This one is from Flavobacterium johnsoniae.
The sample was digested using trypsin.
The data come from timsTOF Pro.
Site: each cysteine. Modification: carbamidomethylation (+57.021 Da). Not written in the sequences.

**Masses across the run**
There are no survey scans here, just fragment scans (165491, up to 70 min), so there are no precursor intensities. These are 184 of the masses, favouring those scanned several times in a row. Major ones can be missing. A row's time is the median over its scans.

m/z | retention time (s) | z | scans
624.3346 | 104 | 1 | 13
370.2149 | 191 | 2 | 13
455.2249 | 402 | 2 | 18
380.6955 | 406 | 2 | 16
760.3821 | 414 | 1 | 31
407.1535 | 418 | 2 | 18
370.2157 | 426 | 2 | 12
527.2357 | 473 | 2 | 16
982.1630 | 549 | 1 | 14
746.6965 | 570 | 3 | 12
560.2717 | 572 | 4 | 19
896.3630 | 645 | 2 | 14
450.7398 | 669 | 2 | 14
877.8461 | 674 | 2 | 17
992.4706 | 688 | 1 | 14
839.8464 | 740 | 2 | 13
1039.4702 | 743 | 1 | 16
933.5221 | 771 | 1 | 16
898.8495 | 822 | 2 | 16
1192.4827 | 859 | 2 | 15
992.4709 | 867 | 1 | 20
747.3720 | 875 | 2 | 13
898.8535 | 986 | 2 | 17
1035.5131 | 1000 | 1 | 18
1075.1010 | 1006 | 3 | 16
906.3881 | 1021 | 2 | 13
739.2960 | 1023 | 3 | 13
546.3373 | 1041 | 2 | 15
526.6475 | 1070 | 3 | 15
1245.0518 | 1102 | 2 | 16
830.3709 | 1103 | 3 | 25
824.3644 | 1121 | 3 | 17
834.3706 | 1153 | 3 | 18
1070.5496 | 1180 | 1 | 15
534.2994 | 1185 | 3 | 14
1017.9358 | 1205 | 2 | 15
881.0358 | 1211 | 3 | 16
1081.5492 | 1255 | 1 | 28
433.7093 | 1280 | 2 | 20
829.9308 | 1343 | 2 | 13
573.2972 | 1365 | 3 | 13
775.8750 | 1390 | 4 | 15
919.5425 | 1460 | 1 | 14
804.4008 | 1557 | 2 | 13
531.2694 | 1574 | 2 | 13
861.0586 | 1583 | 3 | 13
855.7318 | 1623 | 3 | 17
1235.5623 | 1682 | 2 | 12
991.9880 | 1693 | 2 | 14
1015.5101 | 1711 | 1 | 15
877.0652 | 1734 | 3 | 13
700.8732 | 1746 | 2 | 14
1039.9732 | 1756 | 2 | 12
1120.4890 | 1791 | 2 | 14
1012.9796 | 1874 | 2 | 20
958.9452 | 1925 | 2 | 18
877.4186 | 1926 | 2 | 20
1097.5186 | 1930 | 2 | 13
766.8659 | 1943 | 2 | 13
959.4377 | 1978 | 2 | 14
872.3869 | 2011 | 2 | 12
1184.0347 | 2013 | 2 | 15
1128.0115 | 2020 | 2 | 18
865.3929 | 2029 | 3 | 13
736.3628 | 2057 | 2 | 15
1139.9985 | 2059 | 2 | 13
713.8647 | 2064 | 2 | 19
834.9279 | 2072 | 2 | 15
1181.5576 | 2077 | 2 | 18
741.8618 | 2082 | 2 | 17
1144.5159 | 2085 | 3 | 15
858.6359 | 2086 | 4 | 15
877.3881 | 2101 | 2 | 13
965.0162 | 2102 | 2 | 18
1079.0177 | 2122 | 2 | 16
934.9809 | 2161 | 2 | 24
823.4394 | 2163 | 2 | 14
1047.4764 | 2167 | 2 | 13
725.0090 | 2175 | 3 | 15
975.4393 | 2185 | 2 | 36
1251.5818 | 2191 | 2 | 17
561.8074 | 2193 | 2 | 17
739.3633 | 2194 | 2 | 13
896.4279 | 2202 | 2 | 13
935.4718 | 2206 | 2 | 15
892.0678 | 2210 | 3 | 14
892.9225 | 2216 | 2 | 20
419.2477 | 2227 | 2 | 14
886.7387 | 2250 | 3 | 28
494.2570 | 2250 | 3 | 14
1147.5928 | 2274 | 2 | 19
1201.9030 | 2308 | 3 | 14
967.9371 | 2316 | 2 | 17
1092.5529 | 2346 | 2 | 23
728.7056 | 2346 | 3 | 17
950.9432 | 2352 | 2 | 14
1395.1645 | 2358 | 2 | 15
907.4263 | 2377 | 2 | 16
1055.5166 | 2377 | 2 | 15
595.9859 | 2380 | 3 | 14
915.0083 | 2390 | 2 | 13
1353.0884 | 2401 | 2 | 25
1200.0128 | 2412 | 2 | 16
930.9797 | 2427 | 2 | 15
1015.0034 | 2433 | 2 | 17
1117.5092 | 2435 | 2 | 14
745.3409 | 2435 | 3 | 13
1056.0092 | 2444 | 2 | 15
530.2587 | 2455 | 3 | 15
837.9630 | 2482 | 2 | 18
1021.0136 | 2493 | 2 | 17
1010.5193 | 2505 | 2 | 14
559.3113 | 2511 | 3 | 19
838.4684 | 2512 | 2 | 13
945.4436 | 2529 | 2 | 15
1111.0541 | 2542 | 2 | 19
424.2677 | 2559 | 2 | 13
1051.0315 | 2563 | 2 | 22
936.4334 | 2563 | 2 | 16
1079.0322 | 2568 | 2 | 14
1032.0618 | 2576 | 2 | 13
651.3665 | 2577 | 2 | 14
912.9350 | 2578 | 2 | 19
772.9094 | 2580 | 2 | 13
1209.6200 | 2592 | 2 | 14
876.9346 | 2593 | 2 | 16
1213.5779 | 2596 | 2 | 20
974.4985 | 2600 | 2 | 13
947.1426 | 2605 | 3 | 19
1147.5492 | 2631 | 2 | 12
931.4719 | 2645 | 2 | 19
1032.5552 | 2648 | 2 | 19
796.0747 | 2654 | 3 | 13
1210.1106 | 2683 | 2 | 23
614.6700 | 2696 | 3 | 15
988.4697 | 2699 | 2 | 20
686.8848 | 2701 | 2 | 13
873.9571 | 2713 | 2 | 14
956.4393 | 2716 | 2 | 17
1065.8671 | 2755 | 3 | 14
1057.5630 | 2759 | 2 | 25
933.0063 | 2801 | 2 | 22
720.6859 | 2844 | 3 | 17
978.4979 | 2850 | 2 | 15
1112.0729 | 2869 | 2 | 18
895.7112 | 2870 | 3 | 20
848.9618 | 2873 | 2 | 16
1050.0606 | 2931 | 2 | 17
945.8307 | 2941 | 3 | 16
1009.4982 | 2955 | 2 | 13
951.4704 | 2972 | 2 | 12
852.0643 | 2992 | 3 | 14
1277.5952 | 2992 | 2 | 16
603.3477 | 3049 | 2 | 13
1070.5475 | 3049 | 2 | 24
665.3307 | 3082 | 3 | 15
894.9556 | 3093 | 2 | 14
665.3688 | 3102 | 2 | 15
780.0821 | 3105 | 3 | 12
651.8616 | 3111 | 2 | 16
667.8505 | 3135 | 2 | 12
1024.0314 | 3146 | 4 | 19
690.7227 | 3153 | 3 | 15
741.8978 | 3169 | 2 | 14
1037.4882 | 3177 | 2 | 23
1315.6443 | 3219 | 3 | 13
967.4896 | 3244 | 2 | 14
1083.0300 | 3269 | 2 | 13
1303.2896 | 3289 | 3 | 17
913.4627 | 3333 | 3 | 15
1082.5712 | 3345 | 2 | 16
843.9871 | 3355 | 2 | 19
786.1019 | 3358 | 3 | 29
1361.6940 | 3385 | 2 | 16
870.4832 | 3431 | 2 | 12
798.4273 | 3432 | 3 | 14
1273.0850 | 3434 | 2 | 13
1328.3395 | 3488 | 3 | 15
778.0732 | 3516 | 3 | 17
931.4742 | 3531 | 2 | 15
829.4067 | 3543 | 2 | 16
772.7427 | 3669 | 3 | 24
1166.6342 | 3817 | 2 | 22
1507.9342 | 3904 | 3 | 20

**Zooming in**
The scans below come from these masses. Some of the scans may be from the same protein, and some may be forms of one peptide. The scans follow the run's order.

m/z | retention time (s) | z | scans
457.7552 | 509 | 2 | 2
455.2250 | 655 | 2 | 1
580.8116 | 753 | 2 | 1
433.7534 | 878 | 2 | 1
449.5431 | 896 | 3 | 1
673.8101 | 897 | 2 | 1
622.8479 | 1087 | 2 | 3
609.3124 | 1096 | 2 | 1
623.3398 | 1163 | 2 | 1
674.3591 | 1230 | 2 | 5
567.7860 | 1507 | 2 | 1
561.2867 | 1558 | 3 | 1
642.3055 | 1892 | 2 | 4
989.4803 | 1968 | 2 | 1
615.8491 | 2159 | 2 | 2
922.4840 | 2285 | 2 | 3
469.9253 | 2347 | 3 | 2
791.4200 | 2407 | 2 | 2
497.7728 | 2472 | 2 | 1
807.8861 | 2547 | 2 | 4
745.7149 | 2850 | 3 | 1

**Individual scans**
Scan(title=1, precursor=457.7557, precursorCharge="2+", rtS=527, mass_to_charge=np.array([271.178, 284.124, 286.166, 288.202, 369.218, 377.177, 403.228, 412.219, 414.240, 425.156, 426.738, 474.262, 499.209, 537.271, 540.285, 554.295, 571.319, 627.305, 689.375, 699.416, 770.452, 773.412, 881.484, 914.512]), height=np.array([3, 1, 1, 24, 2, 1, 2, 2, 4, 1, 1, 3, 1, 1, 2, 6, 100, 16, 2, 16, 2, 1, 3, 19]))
Fragment assignments: 288.202: y2; 403.228: y3; 474.262: y4; 571.319: y5; 286.166: y5^2; 699.416: y6; 770.452: y7; 414.240: y8^2; 627.305: b7; 271.178: y2-17; 554.295: y5-17; 284.124: int PAD; 412.219: int KPAD
Proposed peptides:
1) SGAKPADIR	very high, 99%

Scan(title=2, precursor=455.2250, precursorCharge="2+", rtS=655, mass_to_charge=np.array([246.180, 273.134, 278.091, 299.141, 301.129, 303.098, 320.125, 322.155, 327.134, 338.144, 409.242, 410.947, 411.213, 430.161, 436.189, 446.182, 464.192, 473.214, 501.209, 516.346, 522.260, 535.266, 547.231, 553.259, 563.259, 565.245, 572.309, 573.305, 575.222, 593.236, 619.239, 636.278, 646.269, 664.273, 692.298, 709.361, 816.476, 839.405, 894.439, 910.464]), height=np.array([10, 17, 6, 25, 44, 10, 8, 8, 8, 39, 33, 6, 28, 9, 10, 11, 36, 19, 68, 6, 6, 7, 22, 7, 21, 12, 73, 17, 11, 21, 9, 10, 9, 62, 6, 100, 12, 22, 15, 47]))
Fragment assignments: 246.180: y2; 409.242: y3; 572.309: y4; 709.361: y5; 338.144: b3; 501.209: b4; 664.273: b5; 646.269: b5-18; 473.214: a4; 636.278: a5; 273.134: int HY-28; 301.129: int HY; 327.134: int YY; 464.192: int HYY; 563.259: int HYYV; 593.236: int EHYY
Proposed peptides:
1) AEHYYVK	very high, 99%

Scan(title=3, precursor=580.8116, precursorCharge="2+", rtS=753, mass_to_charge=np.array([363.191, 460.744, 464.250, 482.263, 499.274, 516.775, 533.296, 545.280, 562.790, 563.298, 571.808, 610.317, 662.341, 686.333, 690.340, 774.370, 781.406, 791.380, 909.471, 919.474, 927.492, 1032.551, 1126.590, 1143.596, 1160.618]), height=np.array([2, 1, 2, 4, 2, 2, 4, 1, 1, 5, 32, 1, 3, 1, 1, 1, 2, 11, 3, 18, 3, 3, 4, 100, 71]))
Fragment assignments: 363.191: y3; 533.296: y5; 662.341: y6; 791.380: y7; 919.474: y8; 1032.551: y9; 516.775: y9^2; 927.492: b8; 464.250: b8^2; 774.370: y7-17; 482.263: b4-17; 610.317: b5-18; 781.406: b7-17; 909.471: b8-18; 571.808: parent-18^2; 1160.618: parent
Proposed peptides:
1) QLKEEGLESK	very high, 99%

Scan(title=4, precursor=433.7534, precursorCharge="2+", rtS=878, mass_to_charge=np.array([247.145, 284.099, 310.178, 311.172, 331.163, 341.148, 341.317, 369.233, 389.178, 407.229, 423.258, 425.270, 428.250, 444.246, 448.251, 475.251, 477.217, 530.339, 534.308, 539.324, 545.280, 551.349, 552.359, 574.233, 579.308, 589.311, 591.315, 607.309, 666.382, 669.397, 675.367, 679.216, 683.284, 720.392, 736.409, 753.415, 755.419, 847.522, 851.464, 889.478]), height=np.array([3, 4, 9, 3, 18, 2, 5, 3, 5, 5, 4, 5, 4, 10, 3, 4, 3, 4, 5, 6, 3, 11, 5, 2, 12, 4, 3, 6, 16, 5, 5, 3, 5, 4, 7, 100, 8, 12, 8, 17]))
Fragment assignments: 310.178: y2; 423.258: y3; 551.349: y4; 666.382: y5; 753.415: y6; 444.246: b4; 720.392: b6; 539.324: b5-18; 331.163: int SDK
Proposed peptides:
1) LSDKIYK	low, 50%
2) LSDKLYK	low, 50%

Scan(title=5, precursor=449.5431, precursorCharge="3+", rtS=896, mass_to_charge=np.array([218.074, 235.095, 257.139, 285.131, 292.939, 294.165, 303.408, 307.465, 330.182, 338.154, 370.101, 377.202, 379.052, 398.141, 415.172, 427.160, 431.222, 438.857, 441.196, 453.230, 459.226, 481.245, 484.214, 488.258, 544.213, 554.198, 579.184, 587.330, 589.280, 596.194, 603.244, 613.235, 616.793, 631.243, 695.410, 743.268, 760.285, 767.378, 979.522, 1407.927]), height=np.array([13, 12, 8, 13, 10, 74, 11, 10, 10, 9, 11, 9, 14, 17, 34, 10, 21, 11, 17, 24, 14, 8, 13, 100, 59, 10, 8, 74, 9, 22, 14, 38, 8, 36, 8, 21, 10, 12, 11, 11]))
Fragment assignments: 488.258: y4; 587.330: y5; 294.165: y5^2; 616.793: y10^2; 415.172: b3; 544.213: b4; 631.243: b5; 760.285: b6; 398.141: b3-17; 613.235: b5-18; 743.268: b6-17; 257.139: int HF-28; 285.131: int HF
Proposed peptides:
1) NHYESEVGHFK	very high, 99%

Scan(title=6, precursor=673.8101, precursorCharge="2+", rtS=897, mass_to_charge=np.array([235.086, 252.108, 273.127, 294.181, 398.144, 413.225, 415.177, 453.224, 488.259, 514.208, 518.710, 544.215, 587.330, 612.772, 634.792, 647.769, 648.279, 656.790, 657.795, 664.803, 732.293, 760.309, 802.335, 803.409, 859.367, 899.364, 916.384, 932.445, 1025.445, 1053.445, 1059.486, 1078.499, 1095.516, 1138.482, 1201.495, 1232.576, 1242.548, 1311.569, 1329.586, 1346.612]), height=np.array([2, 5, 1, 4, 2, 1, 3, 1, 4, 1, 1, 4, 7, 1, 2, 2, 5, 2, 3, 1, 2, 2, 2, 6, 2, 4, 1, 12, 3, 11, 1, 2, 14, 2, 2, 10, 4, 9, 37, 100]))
Same neutral mass as scan 5, at another charge and at about the same time. The peaks in common include that scan's b3, b4, y4 and y5.
Fragment assignments: 294.181: y2; 488.259: y4; 587.330: y5; 803.409: y7; 932.445: y8; 1095.516: y9; 1232.576: y10; 252.108: b2; 415.177: b3; 544.215: b4; 859.367: b7; 916.384: b8; 1053.445: b9; 1078.499: y9-17; 235.086: b2-17; 398.144: b3-17; 899.364: b8-17; 518.710: b9-17^2; 1025.445: a9; 664.803: parent-18^2; 1346.612: parent
Proposed peptides:
1) NHYESEVGHFK	very high, 99%

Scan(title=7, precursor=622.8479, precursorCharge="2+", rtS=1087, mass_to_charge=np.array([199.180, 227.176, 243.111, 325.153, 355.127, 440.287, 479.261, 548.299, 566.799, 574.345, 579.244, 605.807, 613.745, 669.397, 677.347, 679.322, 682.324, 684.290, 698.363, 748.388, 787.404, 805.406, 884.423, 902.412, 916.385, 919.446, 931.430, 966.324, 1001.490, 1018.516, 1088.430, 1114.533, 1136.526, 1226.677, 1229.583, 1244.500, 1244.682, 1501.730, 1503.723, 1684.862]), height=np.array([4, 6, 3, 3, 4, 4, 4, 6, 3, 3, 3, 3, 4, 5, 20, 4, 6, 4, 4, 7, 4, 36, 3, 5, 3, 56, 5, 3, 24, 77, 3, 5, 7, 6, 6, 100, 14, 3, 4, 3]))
Fragment assignments: 548.299: y5; 677.347: y6; 748.388: y7; 805.406: y8; 919.446: y9; 1018.516: y10; 227.176: b2; 440.287: b4; 1001.490: y10-17; 199.180: a2; 1244.682: parent; 243.111: int NGA
Proposed peptides:
1) LIVNGAETQTAK	low, 50%
2) IIVNGAETQTAK	low, 50%

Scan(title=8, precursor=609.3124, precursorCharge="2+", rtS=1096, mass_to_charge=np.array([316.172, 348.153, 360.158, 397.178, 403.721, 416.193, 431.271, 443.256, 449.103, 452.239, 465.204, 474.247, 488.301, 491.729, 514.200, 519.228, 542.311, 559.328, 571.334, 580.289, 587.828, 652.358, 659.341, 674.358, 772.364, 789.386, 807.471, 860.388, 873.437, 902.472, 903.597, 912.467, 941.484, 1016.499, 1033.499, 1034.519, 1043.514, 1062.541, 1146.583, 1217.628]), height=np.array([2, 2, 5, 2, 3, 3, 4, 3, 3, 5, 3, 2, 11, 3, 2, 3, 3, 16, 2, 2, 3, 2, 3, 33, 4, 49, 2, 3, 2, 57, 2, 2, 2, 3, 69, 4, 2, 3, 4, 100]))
Fragment assignments: 431.271: y3; 488.301: y4; 559.328: y5; 674.358: y6; 789.386: y7; 902.472: y8; 1033.499: y9; 1146.583: y10; 316.172: b3; 1043.514: b10; 542.311: y5-17; 772.364: y7-17; 1016.499: y9-17; 1217.628: parent; 360.158: int MID
Proposed peptides:
1) AIMIDDAGKQR	high, 90%

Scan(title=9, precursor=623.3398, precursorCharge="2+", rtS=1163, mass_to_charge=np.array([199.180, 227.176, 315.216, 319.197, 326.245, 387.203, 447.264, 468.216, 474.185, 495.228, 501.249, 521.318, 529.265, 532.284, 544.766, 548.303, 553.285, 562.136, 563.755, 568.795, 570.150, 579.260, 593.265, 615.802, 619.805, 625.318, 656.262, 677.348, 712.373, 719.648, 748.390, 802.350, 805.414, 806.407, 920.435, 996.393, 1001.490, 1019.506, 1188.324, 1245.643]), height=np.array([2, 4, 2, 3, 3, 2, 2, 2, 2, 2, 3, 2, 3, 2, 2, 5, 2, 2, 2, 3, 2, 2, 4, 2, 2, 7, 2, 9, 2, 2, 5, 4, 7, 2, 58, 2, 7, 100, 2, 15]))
Fragment assignments: 319.197: y3; 447.264: y4; 548.303: y5; 677.348: y6; 748.390: y7; 805.414: y8; 920.435: y9; 1019.506: y10; 227.176: b2; 326.245: b3; 1001.490: y10-18; 501.249: y10-18^2; 199.180: a2
Proposed peptides:
1) LIVN[Deamidated]GAETQTAK	low, 50%
2) IIVN[Deamidated]GAETQTAK	low, 50%

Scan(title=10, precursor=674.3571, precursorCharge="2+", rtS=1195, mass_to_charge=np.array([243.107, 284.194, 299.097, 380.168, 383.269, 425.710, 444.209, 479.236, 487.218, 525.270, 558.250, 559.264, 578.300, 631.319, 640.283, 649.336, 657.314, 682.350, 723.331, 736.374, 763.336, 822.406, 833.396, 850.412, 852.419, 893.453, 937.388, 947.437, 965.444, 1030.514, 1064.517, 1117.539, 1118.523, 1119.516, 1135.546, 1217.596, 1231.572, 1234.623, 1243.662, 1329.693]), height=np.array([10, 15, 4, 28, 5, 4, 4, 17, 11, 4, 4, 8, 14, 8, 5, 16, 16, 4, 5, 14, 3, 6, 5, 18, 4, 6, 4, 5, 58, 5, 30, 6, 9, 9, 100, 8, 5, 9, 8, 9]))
Fragment assignments: 243.107: y2; 380.168: y3; 479.236: y4; 578.300: y5; 649.336: y6; 736.374: y7; 850.412: y8; 425.710: y8^2; 965.444: y9; 1064.517: y10; 1135.546: y11; 1234.623: y12; 284.194: b3; 383.269: b4; 631.319: y6-18; 833.396: y8-17; 947.437: y9-18; 1117.539: y11-18; 1118.523: y11-17; 559.264: y11-18^2; 1217.596: y12-17; 682.350: b7-17
Proposed peptides:
1) IVAVDNSAVVHHS	very high, 99%

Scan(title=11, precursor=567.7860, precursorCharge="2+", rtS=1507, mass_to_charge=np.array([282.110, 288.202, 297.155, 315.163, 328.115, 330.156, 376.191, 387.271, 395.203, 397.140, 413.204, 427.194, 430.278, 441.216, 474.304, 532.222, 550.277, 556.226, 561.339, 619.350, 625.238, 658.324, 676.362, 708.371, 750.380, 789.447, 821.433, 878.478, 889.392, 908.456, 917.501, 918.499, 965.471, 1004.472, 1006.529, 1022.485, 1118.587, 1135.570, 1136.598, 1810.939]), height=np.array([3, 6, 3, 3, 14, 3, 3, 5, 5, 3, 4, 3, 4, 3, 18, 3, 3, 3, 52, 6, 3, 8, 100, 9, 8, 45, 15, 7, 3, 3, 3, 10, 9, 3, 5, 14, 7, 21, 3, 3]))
Fragment assignments: 288.202: y2; 387.271: y3; 474.304: y4; 561.339: y5; 676.362: y6; 789.447: y7; 918.499: y8; 328.115: b3-18; 556.226: b5-18
Proposed peptides:
1) ESELDSSVIR	very high, 99%

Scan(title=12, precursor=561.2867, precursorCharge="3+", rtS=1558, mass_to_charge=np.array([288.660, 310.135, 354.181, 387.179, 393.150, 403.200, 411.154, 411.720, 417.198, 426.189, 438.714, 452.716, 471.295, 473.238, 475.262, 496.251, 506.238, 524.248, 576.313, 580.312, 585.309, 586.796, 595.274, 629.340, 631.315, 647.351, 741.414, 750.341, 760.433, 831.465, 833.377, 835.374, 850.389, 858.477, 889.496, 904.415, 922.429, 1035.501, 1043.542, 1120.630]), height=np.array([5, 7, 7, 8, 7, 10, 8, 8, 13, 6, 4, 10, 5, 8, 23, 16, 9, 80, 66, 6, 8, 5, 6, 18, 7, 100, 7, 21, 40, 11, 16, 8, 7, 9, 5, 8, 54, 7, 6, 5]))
Fragment assignments: 475.262: y4; 576.313: y5; 288.660: y5^2; 647.351: y6; 760.433: y7; 831.465: y8; 524.248: b5; 750.341: b7; 922.429: b9; 1035.501: b10; 629.340: y6-18; 1043.542: y10-18; 393.150: b4-18; 506.238: b5-18; 833.377: b8-18; 417.198: b8-18^2; 904.415: b9-18; 452.716: b9-18^2; 496.251: a5
Proposed peptides:
1) HSGELPETALATAQTR	high, 90%

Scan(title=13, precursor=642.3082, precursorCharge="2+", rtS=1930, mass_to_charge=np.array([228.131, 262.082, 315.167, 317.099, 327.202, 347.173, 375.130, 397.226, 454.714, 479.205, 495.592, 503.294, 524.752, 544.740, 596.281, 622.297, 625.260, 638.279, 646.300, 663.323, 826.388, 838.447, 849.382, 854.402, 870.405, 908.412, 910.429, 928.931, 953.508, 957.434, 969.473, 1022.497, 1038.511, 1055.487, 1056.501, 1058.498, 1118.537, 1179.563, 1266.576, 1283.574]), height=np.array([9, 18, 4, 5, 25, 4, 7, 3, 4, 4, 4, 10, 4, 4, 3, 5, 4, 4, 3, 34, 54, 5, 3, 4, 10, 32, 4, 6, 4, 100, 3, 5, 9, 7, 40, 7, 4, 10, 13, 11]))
Fragment assignments: 503.294: y5; 663.323: y6; 826.388: y7; 957.434: y8; 1056.501: y9; 228.131: b2; 327.202: b3; 646.300: y6-17
Proposed peptides:
1) NLVMYCTGGIR	high, 90%

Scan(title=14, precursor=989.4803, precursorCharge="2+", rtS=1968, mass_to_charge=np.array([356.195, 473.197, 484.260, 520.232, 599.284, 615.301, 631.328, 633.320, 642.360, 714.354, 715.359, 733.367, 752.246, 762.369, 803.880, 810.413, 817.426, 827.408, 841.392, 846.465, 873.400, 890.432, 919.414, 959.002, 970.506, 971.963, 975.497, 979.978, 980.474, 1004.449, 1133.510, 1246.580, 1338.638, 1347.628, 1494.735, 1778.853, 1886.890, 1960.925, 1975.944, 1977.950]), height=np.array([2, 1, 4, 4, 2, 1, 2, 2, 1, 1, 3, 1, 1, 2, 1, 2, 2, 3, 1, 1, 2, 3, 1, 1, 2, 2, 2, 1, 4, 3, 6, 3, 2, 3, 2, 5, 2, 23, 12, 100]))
Fragment assignments: 520.232: y5; 633.320: y6; 762.369: y7; 890.432: y8; 1004.449: y9; 1133.510: y10; 1246.580: y11; 1347.628: y12; 1494.735: y13; 1778.853: y16; 356.195: b4; 484.260: b5; 631.328: b6; 615.301: y6-18; 873.400: y8-17; 714.354: b7-18; 980.474: parent-18^2; 1977.950: parent
Proposed peptides:
1) AQVGQFTIENQELNSGDK	very high, 99%

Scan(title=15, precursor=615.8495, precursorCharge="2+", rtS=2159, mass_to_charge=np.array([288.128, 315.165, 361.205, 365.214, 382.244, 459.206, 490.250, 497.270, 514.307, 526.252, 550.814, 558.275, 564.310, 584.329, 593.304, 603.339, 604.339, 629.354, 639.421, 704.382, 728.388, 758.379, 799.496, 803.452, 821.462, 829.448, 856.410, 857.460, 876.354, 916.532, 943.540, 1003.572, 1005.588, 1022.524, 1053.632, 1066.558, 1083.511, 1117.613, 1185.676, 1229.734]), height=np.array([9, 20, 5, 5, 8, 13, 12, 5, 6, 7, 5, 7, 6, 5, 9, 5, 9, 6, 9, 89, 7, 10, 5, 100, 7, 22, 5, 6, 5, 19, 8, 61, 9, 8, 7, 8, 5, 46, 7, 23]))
Fragment assignments: 361.205: y3; 490.250: y4; 603.339: y5; 704.382: y6; 803.452: y7; 916.532: y8; 1003.572: y9; 1117.613: y10; 315.165: b3; 1066.558: b10-18; 459.206: int TIED
Proposed peptides:
1) INSLVTIEDVK	very high, 99%

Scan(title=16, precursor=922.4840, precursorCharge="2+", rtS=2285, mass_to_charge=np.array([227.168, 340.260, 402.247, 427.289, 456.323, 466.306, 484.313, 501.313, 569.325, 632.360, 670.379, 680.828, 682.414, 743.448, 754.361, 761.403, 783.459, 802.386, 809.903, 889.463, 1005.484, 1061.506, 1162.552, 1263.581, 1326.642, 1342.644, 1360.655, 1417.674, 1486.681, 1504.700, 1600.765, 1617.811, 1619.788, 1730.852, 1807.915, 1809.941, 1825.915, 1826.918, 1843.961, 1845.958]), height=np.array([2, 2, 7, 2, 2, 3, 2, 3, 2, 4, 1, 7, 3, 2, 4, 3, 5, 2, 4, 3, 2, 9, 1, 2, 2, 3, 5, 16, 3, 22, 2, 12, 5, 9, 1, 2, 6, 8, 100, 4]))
Fragment assignments: 402.247: y3; 501.313: y4; 632.360: y5; 761.403: y6; 889.463: y7; 1061.506: y9; 1162.552: y10; 1263.581: y11; 1360.655: y12; 680.828: y12^2; 1417.674: y13; 1504.700: y14; 1617.811: y15; 1730.852: y16; 340.260: b3; 427.289: b4; 484.313: b5; 682.414: b7; 783.459: b8; 1342.644: y12-18; 1486.681: y14-18; 1600.765: y15-17; 466.306: b5-18; 1326.642: b13-17; 1843.961: parent
Proposed peptides:
1) ILISGPTTGDQEMVLNR	very high, 99%

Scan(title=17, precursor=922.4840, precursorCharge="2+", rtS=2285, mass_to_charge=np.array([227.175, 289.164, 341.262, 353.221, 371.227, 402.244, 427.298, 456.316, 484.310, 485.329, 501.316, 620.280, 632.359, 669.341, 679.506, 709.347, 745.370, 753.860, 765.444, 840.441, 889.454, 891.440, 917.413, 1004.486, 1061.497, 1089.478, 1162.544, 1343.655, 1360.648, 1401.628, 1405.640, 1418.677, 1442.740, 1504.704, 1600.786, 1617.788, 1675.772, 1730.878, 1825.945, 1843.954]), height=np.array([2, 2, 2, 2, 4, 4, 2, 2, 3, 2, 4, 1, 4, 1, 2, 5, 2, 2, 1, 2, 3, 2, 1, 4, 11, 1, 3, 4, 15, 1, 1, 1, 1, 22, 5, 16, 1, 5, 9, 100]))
The same precursor as scan 16 and at about the same time. Recurring here: that scan's y5, y7, y9, y10, y12, y14, y15 and y16.
Fragment assignments: 289.164: y2; 402.244: y3; 501.316: y4; 632.359: y5; 889.454: y7; 1004.486: y8; 1061.497: y9; 1162.544: y10; 1360.648: y12; 709.347: y13^2; 1504.704: y14; 1617.788: y15; 1730.878: y16; 227.175: b2; 427.298: b4; 484.310: b5; 1343.655: b13; 1442.740: b14; 1600.786: y15-17; 765.444: b8-18; 456.316: a5; 1843.954: parent; 371.227: int LISG
Proposed peptides:
1) ILISGPTTGDQEMVLNR	very high, 99%

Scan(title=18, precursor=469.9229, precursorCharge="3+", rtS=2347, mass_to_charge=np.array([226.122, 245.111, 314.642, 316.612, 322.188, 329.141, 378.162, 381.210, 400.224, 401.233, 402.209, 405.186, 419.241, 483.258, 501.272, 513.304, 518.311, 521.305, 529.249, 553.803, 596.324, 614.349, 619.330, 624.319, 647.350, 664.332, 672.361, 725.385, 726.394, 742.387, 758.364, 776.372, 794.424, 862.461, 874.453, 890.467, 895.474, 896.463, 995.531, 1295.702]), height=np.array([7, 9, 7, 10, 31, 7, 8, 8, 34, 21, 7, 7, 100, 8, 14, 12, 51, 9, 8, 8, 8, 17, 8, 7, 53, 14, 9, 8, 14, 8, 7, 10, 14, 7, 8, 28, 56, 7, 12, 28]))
Fragment assignments: 322.188: y2; 419.241: y3; 518.311: y4; 647.350: y5; 794.424: y6; 895.474: y7; 619.330: y10^2; 513.304: b5; 614.349: b6; 381.210: b7^2; 890.467: b8; 401.233: y3-18; 402.209: y3-17; 501.272: y4-17
Proposed peptides:
1) IGDKVTFEVPFR	very high, 99%

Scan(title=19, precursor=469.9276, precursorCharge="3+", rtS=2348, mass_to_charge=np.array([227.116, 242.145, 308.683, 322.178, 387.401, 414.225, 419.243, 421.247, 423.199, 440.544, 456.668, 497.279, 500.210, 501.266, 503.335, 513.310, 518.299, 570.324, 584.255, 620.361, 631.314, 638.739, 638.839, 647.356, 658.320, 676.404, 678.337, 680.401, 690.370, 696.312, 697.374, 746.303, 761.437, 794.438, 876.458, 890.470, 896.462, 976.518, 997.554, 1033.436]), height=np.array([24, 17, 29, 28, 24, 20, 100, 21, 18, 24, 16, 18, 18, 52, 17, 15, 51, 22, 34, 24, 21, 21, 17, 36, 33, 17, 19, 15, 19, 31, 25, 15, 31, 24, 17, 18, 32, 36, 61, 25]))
Same precursor as scan 18 and at about the same time. Recurring here: scan 18's b5, b8, y3 and y5.
Fragment assignments: 419.243: y3; 647.356: y5; 513.310: b5; 890.470: b8; 638.839: y11-18^2
Proposed peptides:
1) IGDKVTFEVPFR	high, 90%

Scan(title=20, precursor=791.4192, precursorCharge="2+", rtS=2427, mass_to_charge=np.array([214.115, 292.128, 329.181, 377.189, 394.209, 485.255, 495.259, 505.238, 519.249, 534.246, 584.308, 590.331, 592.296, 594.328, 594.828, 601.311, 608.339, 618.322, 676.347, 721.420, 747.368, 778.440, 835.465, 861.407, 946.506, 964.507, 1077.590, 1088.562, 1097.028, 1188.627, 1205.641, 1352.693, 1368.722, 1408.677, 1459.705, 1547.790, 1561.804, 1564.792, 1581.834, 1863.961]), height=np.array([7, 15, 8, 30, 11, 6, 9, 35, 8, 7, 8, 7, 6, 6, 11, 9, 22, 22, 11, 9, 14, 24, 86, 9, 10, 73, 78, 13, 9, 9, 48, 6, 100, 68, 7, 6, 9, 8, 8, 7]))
Fragment assignments: 495.259: y4; 608.339: y5; 721.420: y6; 778.440: y7; 835.465: y8; 964.507: y9; 1077.590: y10; 1205.641: y11; 1368.722: y12; 214.115: b2; 505.238: b4; 618.322: b5; 747.368: b6; 861.407: b8; 946.506: y9-18; 1188.627: y11-17; 594.328: y11-18^2; 676.347: y12-17^2; 590.331: a5; 292.128: int YQ
Proposed peptides:
1) NVYQLEGGIINYAK	very high, 99%

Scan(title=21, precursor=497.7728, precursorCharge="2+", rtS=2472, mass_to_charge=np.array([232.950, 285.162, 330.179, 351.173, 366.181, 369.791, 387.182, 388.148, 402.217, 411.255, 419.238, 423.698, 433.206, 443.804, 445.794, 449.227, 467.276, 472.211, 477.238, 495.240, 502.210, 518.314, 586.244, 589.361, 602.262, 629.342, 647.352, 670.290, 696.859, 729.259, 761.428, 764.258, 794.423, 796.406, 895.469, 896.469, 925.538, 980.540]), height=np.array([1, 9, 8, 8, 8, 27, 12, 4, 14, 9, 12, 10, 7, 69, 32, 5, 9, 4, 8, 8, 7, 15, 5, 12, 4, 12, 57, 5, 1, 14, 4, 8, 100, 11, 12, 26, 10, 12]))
Against scan 18, the neutral mass is about 413.22 Da lighter. Recurring here: that scan's y3, y4, y5, y6 and y7.
Fragment assignments: 419.238: y3; 518.314: y4; 647.352: y5; 794.423: y6; 895.469: y7; 477.238: b4; 402.217: y3-17; 629.342: y5-18; 330.179: b3-18
Proposed peptides:
1) VTFEVPFR	very high, 99%

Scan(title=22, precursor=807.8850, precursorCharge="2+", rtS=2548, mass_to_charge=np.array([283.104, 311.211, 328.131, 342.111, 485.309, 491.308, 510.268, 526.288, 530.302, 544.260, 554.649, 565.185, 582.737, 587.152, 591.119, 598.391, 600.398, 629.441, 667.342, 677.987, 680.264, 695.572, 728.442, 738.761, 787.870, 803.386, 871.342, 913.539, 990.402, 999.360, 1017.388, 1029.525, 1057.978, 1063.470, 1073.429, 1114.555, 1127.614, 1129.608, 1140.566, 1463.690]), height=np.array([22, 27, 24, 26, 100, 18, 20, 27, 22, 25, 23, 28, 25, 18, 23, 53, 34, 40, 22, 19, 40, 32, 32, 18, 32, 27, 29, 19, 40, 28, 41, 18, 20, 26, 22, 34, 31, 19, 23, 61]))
Fragment assignments: 485.309: y5; 598.391: y6; 1127.614: y10; 1017.388: b8; 999.360: b8-18
Proposed peptides:
1) ENDEVDWELPAGIK	low, 60%
2) anything else	low, 40%

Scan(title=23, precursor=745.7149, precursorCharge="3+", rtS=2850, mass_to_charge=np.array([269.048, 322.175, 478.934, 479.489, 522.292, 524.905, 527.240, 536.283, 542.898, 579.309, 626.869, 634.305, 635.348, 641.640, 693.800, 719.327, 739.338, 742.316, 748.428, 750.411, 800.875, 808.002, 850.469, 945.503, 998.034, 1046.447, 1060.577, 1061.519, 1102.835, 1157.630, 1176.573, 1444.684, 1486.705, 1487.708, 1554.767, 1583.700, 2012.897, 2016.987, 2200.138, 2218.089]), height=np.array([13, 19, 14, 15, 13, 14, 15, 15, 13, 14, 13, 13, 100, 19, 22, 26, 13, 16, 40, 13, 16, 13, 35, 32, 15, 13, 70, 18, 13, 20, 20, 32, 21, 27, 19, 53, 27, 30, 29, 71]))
Fragment assignments: 536.283: y4; 635.348: y5; 748.428: y6; 1060.577: y9; 719.327: b6; 945.503: b8; 1487.708: b13; 579.309: y10-18^2
Proposed peptides:
1) AKEFNEILDDPNTIVVDFR	high, 90%

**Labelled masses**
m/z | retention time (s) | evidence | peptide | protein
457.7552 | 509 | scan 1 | SGAKPADIR | trhO
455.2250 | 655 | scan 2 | AEHYYVK | trhO
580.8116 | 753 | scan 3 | QLKEEGLESK | trhO
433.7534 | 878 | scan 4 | LSDKIYK (I or L uncertain) | trhO
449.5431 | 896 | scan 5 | NHYESEVGHFK | trhO
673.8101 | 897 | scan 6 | NHYESEVGHFK | trhO
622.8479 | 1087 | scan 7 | LIVNGAETQTAK (I or L uncertain) | trhO
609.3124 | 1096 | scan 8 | AIMIDDAGKQR | trhO
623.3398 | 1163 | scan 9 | LIVN[Deamidated]GAETQTAK (I or L uncertain) | trhO
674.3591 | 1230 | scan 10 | IVAVDNSAVVHHS | GreA/GreB family elongation factor (A5FHU8)
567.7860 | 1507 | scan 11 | ESELDSSVIR | GreA/GreB family elongation factor (A5FHU8)
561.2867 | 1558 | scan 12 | HSGELPETALATAQTR | trhO
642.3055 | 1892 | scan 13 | NLVMYCTGGIR | trhO
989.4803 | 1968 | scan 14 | AQVGQFTIENQELNSGDK | trhO
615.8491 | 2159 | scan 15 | INSLVTIEDVK | GreA/GreB family elongation factor (A5FHU8)
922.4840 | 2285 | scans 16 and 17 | ILISGPTTGDQEMVLNR | trhO
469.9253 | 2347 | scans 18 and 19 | IGDKVTFEVPFR | trhO
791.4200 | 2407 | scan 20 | NVYQLEGGIINYAK | trhO
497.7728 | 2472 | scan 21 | VTFEVPFR | trhO
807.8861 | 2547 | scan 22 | ENDEVDWELPAGIK (uncertain) | GreA/GreB family elongation factor (A5FHU8), if the peptide is right
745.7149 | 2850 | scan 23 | AKEFNEILDDPNTIVVDFR | trhO

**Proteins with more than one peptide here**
- Scans 1, 2, 3, 4, 5, 6, 7, 8, 9, 12, 13, 14, 16, 17, 18, 19, 20, 21 and 23: 15 peptides of tRNA uridine(34) hydroxylase (trhO, A5FLI0). These scans cover residues 13-23, 136-165, 194-204, 219-242, 343-358, 364-372, 385-450 and 453-459 of its 462 residues.
- Scans 10, 11 and 15: 3 peptides of GreA/GreB family elongation factor (Fjoh_2193, A5FHU8). These scans cover residues 46-66 and 120-132 of its 132 residues. Scan 22 may belong here too.